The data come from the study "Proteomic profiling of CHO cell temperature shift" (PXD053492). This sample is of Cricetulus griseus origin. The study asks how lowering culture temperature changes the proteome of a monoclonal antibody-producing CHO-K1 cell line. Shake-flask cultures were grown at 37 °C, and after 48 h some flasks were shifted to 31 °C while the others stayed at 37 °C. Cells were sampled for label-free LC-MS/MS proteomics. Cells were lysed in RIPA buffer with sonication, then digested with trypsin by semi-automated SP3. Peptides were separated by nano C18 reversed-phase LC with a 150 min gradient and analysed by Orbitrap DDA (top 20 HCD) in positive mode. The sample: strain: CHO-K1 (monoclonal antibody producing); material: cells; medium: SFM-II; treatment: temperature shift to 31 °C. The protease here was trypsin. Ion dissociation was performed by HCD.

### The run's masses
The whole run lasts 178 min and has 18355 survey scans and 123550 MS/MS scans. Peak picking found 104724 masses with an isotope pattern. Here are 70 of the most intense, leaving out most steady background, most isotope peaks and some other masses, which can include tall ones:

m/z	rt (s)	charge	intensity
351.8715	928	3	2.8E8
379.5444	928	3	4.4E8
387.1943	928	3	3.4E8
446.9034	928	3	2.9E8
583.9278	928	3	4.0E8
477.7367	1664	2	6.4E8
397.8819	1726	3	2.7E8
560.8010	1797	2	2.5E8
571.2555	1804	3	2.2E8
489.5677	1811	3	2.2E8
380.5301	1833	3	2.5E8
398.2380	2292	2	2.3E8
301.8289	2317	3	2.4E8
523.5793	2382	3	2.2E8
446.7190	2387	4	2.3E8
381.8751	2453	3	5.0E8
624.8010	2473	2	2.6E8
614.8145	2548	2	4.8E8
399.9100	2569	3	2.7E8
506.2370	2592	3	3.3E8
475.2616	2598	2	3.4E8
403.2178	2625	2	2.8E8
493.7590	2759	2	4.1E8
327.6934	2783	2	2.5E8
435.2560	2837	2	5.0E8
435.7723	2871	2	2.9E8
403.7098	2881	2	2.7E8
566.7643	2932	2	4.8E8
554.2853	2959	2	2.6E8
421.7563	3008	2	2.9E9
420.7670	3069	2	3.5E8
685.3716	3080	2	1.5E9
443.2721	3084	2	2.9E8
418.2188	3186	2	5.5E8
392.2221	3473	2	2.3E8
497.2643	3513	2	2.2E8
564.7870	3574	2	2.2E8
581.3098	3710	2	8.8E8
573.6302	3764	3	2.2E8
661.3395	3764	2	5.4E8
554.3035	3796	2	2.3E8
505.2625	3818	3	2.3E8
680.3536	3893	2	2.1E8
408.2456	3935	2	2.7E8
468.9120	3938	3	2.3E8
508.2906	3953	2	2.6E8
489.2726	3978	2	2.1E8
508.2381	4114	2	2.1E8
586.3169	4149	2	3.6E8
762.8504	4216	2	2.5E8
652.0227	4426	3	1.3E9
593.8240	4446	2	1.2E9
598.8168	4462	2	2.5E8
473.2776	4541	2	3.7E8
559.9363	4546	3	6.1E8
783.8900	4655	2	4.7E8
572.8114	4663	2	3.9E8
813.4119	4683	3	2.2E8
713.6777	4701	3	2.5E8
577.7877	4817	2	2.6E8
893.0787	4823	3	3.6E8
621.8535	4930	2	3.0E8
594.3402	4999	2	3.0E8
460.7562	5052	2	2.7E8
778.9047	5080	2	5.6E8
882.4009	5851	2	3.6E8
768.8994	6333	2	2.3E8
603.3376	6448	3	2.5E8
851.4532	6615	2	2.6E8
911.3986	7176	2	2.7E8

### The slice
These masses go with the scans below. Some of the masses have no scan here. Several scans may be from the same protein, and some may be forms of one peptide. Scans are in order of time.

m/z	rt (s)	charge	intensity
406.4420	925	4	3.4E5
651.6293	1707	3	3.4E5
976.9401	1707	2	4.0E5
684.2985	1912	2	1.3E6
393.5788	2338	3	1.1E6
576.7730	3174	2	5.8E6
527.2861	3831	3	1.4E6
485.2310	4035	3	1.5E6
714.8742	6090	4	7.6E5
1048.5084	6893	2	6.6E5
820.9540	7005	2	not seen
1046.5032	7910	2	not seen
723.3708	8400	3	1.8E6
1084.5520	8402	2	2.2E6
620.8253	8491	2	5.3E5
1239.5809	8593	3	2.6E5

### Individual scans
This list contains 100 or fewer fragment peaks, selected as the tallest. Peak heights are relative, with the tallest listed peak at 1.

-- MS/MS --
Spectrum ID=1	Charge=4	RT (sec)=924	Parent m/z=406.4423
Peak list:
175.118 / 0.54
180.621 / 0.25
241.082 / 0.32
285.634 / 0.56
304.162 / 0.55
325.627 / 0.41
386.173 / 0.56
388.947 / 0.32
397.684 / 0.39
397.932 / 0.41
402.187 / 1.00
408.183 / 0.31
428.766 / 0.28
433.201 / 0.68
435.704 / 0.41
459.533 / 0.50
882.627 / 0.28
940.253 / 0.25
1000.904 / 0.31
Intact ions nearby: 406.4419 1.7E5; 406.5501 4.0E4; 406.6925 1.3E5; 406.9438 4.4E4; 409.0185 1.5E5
Fragment ions: y1 175.118 | y2 304.162 | y3 433.201 | y4^2+ 285.634 | y6^2+ 386.173 | y7^2+ 435.704 | p-17^4+ 402.187
Putative peptide: TKHQEEVSNHEER
Estimated probability: 98%

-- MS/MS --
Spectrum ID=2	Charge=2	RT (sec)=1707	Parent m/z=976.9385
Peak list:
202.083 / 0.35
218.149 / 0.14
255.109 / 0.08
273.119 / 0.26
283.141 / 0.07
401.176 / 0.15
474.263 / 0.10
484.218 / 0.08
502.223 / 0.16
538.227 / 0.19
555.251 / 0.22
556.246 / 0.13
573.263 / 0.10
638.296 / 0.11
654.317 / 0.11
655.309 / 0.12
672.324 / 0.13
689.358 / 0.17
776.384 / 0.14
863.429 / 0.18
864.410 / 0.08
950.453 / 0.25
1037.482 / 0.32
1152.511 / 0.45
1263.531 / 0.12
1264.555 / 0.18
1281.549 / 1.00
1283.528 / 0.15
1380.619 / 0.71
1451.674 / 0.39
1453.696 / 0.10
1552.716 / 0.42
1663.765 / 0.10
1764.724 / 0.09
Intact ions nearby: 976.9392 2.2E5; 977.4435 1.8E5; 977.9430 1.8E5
Fragment ions: y2 218.149 | y4 474.263 | y6 689.358 | y7 776.384 | y8 863.429 | y9 950.453 | y10 1037.482 | y11 1152.511 | y12 1281.549 | y13 1380.619 | y14 1451.674 | y15 1552.716 | b2 202.083 | b3 273.119 | b4 401.176 | b5 502.223 | b6 573.263 | b7 672.324 | y12-18 1263.531 | b3-18 255.109 | b5-18 484.218 | b6-18 555.251 | b7-18 654.317 | b7-17 655.309
Putative peptide: NSAQTAVEDSSSSSQQQAK
Estimated probability: 99%

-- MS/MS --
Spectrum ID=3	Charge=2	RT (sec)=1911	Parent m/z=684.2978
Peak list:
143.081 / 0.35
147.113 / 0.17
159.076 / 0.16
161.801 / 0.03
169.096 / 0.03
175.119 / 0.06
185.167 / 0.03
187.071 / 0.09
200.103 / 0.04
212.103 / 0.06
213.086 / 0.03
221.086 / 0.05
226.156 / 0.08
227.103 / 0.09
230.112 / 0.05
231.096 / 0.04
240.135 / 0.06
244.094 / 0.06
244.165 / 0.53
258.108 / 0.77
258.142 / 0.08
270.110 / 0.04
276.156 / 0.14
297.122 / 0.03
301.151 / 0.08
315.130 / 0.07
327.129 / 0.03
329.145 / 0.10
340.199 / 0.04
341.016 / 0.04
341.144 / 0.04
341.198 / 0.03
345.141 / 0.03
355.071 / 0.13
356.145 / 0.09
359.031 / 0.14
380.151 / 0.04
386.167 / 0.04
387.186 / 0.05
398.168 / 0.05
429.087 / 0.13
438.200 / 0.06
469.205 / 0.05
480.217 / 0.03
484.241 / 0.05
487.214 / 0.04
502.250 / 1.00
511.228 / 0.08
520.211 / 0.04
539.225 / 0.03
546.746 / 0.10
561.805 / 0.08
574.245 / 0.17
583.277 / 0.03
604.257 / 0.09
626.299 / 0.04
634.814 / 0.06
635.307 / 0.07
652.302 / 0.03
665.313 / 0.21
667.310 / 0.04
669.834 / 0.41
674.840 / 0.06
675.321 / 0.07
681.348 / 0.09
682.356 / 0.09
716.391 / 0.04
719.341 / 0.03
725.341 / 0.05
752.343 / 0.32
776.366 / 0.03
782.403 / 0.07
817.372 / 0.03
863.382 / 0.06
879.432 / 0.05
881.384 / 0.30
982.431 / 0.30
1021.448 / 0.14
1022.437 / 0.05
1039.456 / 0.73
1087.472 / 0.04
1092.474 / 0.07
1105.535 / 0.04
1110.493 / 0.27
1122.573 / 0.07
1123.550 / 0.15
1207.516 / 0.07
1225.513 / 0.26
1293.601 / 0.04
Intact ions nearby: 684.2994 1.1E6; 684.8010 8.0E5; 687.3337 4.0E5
Fragment ions: y1 147.113 | y2 276.156 | y4 502.250 | y5 665.313 | y6 752.343 | y7 881.384 | y8 982.431 | y9 1039.456 | y10 1110.493 | y11 1225.513 | b2 143.081 | b3 258.108 | b4 329.145 | b5 386.167 | b6 487.214 | y2-18 258.142 | y3-18 387.186 | y4-18 484.241 | y7-18 863.382 | y9-18 1021.448 | y9-17 1022.437 | y9-18^2+ 511.228 | y10-18 1092.474 | y10-18^2+ 546.746 | y11-18 1207.516 | y11-18^2+ 604.257 | b6-18 469.205 | a3 230.112 | a4 301.151 | internal-GT 159.076 | internal-AD 187.071 | internal-TE-18 213.086 | internal-PE 227.103 | internal-TE 231.096 | internal-DAG 244.094 | internal-ADAG 315.130 | internal-DAGT 345.141 | internal-PEE 356.145
Putative peptide: AADAGTESYPEEK
Estimated probability: 99%

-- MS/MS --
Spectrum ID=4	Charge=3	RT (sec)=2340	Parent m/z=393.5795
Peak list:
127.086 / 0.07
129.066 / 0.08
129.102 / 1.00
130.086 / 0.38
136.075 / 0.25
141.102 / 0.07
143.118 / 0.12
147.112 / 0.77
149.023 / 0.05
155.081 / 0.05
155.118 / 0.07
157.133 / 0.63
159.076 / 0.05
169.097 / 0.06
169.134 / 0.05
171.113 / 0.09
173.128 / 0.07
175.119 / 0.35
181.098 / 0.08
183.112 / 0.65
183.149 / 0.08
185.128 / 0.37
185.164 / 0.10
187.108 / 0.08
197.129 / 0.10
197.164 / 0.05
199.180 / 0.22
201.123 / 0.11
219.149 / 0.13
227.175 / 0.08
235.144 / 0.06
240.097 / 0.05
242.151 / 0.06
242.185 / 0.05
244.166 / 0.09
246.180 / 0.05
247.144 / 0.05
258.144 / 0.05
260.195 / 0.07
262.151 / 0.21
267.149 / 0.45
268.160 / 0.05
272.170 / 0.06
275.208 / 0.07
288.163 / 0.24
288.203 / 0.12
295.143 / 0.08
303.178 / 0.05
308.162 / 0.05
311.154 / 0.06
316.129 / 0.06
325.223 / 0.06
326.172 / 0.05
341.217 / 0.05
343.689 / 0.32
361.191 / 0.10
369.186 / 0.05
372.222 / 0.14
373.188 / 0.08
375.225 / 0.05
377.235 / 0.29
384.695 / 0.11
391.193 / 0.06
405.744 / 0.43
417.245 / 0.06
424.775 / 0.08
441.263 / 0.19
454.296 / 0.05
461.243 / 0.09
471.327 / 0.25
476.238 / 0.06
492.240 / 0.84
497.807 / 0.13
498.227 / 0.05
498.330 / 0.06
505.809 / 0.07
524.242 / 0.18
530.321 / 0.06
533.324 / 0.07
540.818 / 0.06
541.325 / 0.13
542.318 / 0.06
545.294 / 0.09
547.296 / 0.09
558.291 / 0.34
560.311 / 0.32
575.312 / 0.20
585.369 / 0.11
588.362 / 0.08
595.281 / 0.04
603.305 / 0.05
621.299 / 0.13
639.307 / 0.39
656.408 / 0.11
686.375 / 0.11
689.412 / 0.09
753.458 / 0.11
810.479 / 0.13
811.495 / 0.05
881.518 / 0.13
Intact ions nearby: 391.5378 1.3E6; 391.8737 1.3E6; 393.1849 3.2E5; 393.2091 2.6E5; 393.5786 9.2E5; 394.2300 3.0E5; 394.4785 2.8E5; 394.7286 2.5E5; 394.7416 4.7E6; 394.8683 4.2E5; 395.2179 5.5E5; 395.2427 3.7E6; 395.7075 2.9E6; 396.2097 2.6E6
Fragment ions: y1 147.112 | y2 275.208 | y4 471.327 | y6 656.408 | y7 753.458 | y7^2+ 377.235 | y8 810.479 | y8^2+ 405.744 | y9 881.518 | y9^2+ 441.263 | y10^2+ 497.807 | y11^2+ 533.324 | b2 185.128 | y1-18 129.102 | y1-17 130.086 | y4-17 454.296 | a2 157.133 | internal-LAG 242.151 | internal-PVK 325.223
Putative peptide: LALAGPGQPVKK
Estimated probability: 99%

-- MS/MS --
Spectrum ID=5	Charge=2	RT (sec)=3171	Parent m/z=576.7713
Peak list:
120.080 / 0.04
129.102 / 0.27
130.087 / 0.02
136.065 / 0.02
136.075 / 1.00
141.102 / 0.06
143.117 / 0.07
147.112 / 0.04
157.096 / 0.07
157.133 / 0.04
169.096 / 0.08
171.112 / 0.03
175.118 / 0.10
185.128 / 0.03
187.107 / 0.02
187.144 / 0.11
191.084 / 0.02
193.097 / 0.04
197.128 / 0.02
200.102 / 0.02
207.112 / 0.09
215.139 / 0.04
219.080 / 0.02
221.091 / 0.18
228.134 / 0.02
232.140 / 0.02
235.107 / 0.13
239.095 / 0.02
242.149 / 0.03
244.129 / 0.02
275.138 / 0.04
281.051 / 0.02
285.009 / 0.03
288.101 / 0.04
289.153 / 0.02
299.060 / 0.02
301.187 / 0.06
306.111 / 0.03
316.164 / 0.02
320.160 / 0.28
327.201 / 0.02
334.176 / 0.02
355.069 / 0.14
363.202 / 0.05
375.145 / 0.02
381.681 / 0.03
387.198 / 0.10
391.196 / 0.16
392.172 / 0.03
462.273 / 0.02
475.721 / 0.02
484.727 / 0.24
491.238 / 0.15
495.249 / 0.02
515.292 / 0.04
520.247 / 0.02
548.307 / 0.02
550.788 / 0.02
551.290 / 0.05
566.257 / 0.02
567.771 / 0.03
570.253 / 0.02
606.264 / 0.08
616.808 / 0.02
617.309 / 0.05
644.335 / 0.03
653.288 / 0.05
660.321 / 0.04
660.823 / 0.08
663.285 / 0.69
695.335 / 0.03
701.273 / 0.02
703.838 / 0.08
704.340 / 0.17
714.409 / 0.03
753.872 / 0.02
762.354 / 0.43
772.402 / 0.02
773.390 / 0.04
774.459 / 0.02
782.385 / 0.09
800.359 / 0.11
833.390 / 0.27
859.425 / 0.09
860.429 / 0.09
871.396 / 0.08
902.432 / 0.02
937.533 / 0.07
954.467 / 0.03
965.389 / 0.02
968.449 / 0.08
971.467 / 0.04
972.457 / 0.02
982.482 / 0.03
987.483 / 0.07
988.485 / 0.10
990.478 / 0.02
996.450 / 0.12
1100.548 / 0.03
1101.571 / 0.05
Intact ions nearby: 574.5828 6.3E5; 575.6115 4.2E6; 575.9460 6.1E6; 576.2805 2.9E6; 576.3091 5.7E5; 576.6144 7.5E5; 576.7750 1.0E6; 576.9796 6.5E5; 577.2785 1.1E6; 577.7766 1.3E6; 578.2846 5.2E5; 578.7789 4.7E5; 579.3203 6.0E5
Fragment ions: y1 175.118 | y2 232.140 | y3 392.172 | y4 491.238 | y5 606.264 | y6 663.285 | y7 762.354 | y7^2+ 381.681 | y8 833.390 | y9 996.450 | b2 157.096 | b3 320.160 | b4 391.196 | y3-17 375.145 | a2 129.102 | a4 363.202 | p-18^2+ 567.771 | internal-AV-28 143.117 | internal-AV 171.112 | internal-YA-28 207.112 | internal-AVG 228.134 | internal-YA 235.107 | internal-VYA 334.176 | imm(Y) 136.075
Putative peptide: GVYAVGDVC[+57.0215]GR
Estimated probability: 90%
Likely interfering peptide: YGVSSMIQSQEKPDR (3+), giving b2 221.091 | y3 387.198 | y4 515.292 | y5 644.335 | y7 859.425 | y8 987.483

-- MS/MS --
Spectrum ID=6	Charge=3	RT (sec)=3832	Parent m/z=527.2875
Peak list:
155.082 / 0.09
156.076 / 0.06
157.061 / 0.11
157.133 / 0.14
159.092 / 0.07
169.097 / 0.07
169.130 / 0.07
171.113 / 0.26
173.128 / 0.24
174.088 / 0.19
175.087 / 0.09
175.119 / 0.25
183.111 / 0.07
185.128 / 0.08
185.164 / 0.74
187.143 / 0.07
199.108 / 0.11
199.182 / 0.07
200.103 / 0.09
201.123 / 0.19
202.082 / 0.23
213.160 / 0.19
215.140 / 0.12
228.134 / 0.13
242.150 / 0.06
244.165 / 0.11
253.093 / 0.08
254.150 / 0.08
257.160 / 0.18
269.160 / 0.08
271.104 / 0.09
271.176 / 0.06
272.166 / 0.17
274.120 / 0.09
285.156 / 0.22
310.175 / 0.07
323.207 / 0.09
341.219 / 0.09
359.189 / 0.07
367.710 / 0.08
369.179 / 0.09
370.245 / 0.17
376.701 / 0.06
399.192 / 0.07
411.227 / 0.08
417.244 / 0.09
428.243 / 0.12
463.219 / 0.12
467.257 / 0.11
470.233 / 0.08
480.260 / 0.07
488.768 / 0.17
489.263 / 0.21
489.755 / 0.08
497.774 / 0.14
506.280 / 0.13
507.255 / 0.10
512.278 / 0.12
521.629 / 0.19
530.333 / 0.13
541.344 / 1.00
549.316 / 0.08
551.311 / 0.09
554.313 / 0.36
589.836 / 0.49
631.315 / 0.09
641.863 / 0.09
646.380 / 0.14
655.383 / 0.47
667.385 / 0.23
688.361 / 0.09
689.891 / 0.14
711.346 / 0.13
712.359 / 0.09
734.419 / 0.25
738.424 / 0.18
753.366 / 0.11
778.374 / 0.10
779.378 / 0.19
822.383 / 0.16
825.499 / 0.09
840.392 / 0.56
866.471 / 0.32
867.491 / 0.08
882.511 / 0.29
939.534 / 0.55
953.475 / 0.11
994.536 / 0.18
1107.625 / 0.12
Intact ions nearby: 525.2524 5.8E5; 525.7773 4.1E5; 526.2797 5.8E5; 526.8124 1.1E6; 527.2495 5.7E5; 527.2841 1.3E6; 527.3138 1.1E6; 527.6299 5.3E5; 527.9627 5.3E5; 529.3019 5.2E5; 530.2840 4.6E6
Fragment ions: y1 175.119 | y3 417.244 | y4 530.333 | y5 667.385 | y6 738.424 | y7 866.471 | y8 994.536 | y8^2+ 497.774 | y9 1107.625 | y9^2+ 554.313 | y10^2+ 589.836 | y11^2+ 646.380 | y12^2+ 689.891 | b2 202.082 | y8-18^2+ 488.768 | y8-17^2+ 489.263 | b3-18 271.104 | a2 174.088 | internal-SSLA 359.189
Putative peptide: NSSLALQQAHLLER
Estimated probability: 99%

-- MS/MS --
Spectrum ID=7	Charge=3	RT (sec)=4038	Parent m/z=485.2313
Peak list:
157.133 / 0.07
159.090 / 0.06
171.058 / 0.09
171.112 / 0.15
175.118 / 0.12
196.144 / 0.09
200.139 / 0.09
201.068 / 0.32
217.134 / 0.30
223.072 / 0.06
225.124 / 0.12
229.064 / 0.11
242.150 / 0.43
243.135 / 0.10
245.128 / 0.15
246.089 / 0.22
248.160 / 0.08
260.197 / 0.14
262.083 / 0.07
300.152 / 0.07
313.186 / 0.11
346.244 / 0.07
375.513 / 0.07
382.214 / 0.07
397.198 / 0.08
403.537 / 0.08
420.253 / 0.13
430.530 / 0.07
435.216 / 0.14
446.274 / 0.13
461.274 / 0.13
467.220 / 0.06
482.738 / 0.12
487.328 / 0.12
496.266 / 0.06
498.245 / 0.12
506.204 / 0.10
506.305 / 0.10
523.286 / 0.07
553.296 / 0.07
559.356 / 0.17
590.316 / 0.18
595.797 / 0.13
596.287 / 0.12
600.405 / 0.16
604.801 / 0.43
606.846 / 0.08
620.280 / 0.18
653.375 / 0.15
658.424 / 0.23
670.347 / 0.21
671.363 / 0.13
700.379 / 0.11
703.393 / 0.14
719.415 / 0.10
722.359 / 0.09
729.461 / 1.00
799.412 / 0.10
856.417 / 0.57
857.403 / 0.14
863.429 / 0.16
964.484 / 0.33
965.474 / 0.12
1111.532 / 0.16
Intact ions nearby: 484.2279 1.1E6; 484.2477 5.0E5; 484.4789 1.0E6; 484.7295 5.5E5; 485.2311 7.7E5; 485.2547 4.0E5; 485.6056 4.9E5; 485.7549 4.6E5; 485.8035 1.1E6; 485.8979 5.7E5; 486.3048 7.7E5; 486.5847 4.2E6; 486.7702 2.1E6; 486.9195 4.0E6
Fragment ions: y3 346.244 | y4 461.274 | y5 590.316 | y6 703.393 | y7 863.429 | y8 964.484 | y8^2+ 482.738 | y9 1111.532 | y10^2+ 604.801 | y10^3+ 403.537 | b2 246.089 | y10-18^2+ 595.797 | y10-17^2+ 596.287 | b2-17 229.064 | internal-PFTC[+57.0215] 506.204
Putative peptide: MNPFTC[+57.0215]LEDAKK
Estimated probability: 99%

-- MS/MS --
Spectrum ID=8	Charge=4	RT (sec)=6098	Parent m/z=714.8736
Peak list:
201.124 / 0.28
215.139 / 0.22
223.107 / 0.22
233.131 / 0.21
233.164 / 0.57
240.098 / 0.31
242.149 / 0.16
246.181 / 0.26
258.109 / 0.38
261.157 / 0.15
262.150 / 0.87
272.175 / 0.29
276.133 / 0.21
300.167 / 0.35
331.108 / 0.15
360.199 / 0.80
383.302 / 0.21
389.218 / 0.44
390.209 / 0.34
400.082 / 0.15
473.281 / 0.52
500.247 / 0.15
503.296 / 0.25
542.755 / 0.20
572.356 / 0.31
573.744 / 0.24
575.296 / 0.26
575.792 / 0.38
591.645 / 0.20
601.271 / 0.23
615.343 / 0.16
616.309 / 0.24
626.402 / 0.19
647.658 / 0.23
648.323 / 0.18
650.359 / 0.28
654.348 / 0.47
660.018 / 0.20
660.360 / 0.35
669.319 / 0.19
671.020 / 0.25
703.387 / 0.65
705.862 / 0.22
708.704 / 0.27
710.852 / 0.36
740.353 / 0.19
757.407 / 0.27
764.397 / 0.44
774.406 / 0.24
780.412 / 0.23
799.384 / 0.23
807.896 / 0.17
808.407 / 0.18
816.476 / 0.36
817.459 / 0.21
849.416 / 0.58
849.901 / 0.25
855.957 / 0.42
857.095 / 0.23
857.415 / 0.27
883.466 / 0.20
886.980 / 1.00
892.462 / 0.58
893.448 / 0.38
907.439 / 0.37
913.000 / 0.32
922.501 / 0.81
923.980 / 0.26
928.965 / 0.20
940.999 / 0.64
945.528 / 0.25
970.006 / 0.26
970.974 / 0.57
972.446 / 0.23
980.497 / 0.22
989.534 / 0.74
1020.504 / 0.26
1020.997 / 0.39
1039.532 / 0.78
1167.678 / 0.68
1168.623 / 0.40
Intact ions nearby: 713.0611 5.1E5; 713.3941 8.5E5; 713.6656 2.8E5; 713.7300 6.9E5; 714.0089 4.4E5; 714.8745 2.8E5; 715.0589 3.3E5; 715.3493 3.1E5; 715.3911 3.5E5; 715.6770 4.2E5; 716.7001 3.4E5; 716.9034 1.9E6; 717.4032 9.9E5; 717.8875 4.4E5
Fragment ions: y4 360.199 | y5 473.281 | y6 572.356 | y7 703.387 | y8 816.476 | b6 757.407 | b12^3+ 500.247 | b14^2+ 857.415 | b16^2+ 970.974 | b16^3+ 647.658 | b17^2+ 1020.504 | y21-18^2+ 1168.623 | b17^2+ iso1 1020.997
Putative peptide: C[+57.0215]LLDRVPEEEKETNVQVLMVLGAGR picked at isotope +1
Estimated probability: 90%

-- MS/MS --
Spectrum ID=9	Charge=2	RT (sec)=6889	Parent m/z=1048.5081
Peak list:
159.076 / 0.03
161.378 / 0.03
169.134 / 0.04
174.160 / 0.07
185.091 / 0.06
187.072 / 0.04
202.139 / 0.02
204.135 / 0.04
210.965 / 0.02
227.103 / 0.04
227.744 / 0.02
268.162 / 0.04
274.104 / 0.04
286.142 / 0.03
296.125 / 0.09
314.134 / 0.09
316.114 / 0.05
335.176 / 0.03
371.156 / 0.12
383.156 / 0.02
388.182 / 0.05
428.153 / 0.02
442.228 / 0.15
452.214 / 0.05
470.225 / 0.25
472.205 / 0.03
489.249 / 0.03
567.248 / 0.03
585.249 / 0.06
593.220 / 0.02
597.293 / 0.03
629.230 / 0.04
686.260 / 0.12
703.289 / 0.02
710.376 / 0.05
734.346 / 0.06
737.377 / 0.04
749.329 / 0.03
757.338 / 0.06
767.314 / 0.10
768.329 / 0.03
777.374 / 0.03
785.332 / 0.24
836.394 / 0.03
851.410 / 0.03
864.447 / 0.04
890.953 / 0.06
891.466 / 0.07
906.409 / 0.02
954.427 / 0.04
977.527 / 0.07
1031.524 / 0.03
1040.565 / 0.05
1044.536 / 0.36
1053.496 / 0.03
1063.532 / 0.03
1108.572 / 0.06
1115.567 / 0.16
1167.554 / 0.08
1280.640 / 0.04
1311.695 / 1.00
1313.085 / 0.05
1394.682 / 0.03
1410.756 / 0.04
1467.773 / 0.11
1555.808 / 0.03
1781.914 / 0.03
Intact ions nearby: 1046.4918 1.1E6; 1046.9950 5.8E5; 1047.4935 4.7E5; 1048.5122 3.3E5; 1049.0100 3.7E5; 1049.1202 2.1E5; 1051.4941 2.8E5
Fragment ions: y2 204.135 | y3 335.176 | y7 777.374 | y10 1044.536 | y11 1115.567 | y13 1311.695 | y14 1410.756 | y15 1467.773 | y18^2+ 890.953 | b2 187.072 | b3 316.114 | b6 629.230 | b7 686.260 | b8 785.332 | b8-18 767.314 | a2 159.076 | a8 757.338 | internal-PS 185.091 | internal-EP 227.103 | internal-SEG 274.104 | internal-EPS-18 296.125 | internal-EPS 314.134 | internal-PSEG 371.156 | internal-PSEGV 470.225
Putative peptide: DAEPSEGVPVAPGIEEALMGK
Estimated probability: 99%

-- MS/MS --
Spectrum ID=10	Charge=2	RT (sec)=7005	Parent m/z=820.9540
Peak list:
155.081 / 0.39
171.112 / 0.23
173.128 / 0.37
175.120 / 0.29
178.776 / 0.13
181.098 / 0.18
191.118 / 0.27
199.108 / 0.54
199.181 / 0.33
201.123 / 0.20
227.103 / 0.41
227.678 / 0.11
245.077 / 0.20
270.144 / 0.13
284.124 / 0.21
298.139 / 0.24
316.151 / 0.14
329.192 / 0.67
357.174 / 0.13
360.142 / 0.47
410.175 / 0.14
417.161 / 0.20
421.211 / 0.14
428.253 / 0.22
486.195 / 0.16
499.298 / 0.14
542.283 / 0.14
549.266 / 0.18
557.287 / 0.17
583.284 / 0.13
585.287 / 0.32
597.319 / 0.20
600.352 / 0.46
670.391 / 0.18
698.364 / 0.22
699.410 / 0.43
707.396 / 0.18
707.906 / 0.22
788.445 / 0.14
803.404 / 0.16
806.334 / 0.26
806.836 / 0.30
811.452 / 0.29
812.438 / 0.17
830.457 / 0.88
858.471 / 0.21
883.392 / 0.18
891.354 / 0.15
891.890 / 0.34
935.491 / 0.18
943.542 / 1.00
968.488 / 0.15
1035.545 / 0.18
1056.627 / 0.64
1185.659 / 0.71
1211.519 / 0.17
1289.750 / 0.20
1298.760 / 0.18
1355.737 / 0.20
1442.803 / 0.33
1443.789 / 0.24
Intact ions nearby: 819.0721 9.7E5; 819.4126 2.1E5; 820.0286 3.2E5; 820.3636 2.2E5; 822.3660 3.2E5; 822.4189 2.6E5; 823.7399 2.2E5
Fragment ions: y1 175.120 | y3 329.192 | y4 428.253 | y5 499.298 | y6 600.352 | y7 699.410 | y8 830.457 | y9 943.542 | y10 1056.627 | y11 1185.659 | y12 1298.760 | y14 1442.803 | b2 199.108 | b6 585.287 | b7 698.364 | b8 811.452 | b2-18 181.098 | a2 171.112 | p-17^2+ 812.438 | internal-PG 155.081 | internal-VT-28 173.128 | internal-VT 201.123 | internal-PSGLEL 597.319
Putative peptide: TPSGLELLMVTAVPGR
Estimated probability: 99%

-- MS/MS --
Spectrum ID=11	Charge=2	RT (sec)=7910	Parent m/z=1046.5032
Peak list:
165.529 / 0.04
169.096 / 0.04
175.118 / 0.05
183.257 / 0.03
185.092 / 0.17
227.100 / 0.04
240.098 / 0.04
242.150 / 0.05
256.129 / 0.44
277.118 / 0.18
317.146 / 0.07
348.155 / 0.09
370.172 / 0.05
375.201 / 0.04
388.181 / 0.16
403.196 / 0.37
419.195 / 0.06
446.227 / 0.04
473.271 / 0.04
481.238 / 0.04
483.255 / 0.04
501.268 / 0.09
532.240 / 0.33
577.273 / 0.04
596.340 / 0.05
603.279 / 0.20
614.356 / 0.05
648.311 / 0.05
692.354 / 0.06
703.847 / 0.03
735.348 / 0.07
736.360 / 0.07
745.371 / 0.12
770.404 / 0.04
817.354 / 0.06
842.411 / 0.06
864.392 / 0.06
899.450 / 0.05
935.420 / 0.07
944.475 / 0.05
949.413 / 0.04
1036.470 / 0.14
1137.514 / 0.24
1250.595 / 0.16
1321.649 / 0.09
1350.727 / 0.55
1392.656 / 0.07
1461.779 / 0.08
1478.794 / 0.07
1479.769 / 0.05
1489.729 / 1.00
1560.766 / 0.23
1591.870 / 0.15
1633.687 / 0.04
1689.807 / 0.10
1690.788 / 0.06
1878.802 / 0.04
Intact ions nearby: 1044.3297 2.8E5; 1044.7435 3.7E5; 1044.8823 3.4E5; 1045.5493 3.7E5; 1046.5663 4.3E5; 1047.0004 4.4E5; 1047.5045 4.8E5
Fragment ions: y1 175.118 | y3 375.201 | y4 446.227 | y5 577.273 | y6 648.311 | y7 735.348 | y8 864.392 | y9 935.420 | y10 1036.470 | y11 1137.514 | y12 1250.595 | y13 1321.649 | y14 1392.656 | y15 1489.729 | y15^2+ 745.371 | y16 1560.766 | y17 1689.807 | b2 185.092 | b3 256.129 | b4 403.196 | b5 532.240 | b6 603.279 | b9 842.411 | y15-18^2+ 736.360 | internal-AP 169.096 | internal-FE 277.118 | internal-AFE 348.155 | internal-AAFE 419.195
Putative peptide: [+42.0106]-AAAFEAPAALTTAESAMAAER
Estimated probability: 99%
Likely interfering peptide: TSQAILQPVLAAEDFTIFK (2+), giving b3 317.146 | b4 388.181 | b5 501.268 | y6 770.404 | y7 899.450 | y12 1350.727 | y13 1478.794 | y14 1591.870

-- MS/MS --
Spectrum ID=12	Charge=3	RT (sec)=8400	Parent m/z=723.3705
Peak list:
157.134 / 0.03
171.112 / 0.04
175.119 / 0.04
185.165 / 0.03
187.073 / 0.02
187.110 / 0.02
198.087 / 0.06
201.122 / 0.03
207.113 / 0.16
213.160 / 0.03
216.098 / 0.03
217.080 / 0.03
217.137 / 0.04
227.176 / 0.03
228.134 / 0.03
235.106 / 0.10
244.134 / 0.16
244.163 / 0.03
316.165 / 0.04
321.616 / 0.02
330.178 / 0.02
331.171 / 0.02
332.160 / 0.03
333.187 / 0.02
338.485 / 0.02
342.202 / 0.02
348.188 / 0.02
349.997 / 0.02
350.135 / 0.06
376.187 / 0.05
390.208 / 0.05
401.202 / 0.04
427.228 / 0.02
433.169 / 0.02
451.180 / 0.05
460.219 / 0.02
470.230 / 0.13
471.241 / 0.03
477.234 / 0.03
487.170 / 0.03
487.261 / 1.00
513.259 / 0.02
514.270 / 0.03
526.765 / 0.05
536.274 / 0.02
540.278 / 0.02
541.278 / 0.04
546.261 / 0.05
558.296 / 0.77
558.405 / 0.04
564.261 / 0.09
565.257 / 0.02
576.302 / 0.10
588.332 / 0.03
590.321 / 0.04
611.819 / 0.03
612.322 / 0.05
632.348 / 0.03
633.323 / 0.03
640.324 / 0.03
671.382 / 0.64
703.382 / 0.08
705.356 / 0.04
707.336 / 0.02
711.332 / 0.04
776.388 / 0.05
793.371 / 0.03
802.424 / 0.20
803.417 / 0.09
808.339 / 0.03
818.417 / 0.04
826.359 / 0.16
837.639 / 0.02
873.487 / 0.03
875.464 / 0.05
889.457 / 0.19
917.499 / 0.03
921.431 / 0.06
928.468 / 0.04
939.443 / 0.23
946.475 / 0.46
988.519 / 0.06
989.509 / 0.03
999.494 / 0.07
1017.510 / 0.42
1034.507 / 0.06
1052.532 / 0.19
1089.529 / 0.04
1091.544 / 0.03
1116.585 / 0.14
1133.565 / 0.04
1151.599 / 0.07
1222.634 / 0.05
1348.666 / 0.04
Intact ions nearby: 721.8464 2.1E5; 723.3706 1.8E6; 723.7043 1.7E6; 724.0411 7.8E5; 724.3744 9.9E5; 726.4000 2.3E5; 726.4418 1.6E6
Fragment ions: y1 175.119 | y3 333.187 | y4 390.208 | y5 487.261 | y5^2+ 244.134 | y6 558.296 | y7 671.382 | y8 802.424 | y9 889.457 | y10 946.475 | y11 1017.510 | y12 1116.585 | b2 235.106 | b3 350.135 | b4 451.180 | b5 564.261 | b6 711.332 | b7 826.359 | b8 939.443 | b9 1052.532 | b10 1151.599 | b11 1222.634 | y3-17 316.165 | y5-17 470.230 | y6-17 541.278 | y10-18 928.468 | y11-18 999.494 | b4-18 433.169 | b5-18 546.261 | b7-18 808.339 | b8-18 921.431 | b9-18 1034.507 | b13-18 1348.666 | a2 207.113 | a5 536.274 | internal-VA 171.112 | internal-LV-28 185.165 | internal-AGS-18 198.087 | internal-LV 213.160 | internal-AGS 216.098 | internal-DT 217.080 | internal-IL 227.176 | internal-VAG 228.134 | internal-SML 332.160 | internal-DIL 342.202 | internal-LFD 376.187 | internal-ADTL 401.202 | internal-DTLF 477.234
Putative peptide: YADTLFDILVAGSMLAPGGTR
Estimated probability: 99%

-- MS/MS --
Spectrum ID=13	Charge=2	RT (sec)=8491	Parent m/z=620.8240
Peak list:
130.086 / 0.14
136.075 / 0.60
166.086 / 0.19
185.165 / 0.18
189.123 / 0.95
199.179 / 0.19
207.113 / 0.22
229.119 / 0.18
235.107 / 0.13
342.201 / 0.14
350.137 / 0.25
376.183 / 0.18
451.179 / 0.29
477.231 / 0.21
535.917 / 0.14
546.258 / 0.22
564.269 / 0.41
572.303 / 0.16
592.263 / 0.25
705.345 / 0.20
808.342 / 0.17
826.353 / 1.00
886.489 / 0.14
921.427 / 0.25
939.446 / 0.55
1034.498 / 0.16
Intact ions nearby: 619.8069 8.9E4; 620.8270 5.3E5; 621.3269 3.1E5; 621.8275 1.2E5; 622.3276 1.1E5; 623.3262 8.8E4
Against scan 12, the neutral mass is about 927.46 Da lighter. Shared peaks include scan 12's b2, b3, b4, b5, b7 and b8. Shifted by that mass: that scan's y12 to 189.123 (y2 here).
Fragment ions: y2 189.123 | b2 235.107 | b3 350.137 | b4 451.179 | b5 564.269 | b7 826.353 | b8 939.446 | b5-18 546.258 | b7-18 808.342 | b8-18 921.427 | a2 207.113 | internal-DI 229.119 | internal-DIL 342.201 | internal-LFD 376.183 | internal-DTLF 477.231 | imm(Y) 136.075
Putative peptide: YADTLFDILVA
Estimated probability: 99%

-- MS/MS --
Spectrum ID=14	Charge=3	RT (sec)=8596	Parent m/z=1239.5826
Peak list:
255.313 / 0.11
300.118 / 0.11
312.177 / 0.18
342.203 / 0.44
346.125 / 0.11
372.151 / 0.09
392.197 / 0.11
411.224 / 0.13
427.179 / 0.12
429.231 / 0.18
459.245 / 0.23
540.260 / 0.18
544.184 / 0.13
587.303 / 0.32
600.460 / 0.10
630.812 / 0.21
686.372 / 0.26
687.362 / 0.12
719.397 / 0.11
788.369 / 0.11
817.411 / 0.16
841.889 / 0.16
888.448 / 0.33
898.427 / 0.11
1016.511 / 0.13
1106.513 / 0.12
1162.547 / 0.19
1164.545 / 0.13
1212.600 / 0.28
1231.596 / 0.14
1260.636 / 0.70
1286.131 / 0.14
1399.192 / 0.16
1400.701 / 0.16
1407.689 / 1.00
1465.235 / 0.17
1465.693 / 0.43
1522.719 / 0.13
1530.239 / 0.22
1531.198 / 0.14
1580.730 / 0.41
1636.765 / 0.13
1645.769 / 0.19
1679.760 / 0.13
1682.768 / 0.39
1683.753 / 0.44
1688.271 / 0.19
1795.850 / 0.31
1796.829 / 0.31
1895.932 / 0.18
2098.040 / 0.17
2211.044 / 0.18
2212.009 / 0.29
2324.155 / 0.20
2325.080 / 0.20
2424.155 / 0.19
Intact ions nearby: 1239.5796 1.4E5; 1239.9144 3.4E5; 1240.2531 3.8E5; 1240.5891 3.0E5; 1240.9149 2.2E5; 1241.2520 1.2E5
Fragment ions: y2 312.177 | y3 459.245 | y4 587.303 | y5 686.372 | y6 817.411 | y7 888.448 | y8 1016.511 | y10 1260.636 | y10^2+ 630.812 | y11 1407.689 | y12 1522.719 | y13 1682.768 | y13^2+ 841.889 | y14 1795.850 | y14^2+ 898.427 | y18 2211.044 | y19^2+ 1162.547 | y28^2+ 1688.271 | b3 342.203 | b4 429.231 | b7 788.369 | y23-17^2+ 1399.192 | y28-17^2+ 1679.760 | b4-18 411.224 | b5-18 540.260 | internal-TED 346.125 | internal-PFF 392.197
Putative peptide: DLLSETEDPFFVLNSDVIC[+57.0215]DFPFQAMVQFHR
Estimated probability: 99%

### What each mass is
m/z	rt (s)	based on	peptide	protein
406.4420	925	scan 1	TKHQEEVSNHEER	Micu1
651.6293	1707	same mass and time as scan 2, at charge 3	NSAQTAVEDSSSSSQQQAK	Ddx20
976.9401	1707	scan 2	NSAQTAVEDSSSSSQQQAK	Ddx20
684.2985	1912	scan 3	AADAGTESYPEEK	Micu1
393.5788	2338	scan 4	LALAGPGQPVKK	Tpx2
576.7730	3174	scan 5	GVYAVGDVC[+57.0215]GR	Gsr
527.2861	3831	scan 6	NSSLALQQAHLLER	Htt
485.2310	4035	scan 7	MNPFTC[+57.0215]LEDAKK	Parp3
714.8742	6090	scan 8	C[+57.0215]LLDRVPEEEKETNVQVLMVLGAGR picked at isotope +1	Prmt5
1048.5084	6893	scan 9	DAEPSEGVPVAPGIEEALMGK	Polr1a
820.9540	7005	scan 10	TPSGLELLMVTAVPGR	Gsr
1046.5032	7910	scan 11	[+42.0106]-AAAFEAPAALTTAESAMAAER	Ddx20
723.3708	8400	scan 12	YADTLFDILVAGSMLAPGGTR	Bzw2
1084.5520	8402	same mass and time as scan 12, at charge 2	YADTLFDILVAGSMLAPGGTR	Bzw2
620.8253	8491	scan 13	YADTLFDILVA	Bzw2
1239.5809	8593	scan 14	DLLSETEDPFFVLNSDVIC[+57.0215]DFPFQAMVQFHR	Gmppb

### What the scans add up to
- Scans 1 and 3: 2 peptides of Calcium uptake protein 1, mitochondrial (Micu1, A0A8C2QGM6). These scans cover residues 76-101 of its 483 residues.
- Scans 2 and 11: 2 peptides of Probable ATP-dependent RNA helicase DDX20 (Ddx20, A0A8C2QHV1). These scans cover residues 2-22 and 548-566 of its 826 residues.
- Scans 5 and 10: 2 peptides of Glutathione reductase (Gsr, A0A3L7IJ87). These scans cover residues 277-292 and 345-355 of its 498 residues.
- Scans 12 and 13: 2 peptides of eIF5-mimic protein 1 (Bzw2, A0A3L7HHZ8). These scans cover residues 64-84 of its 419 residues.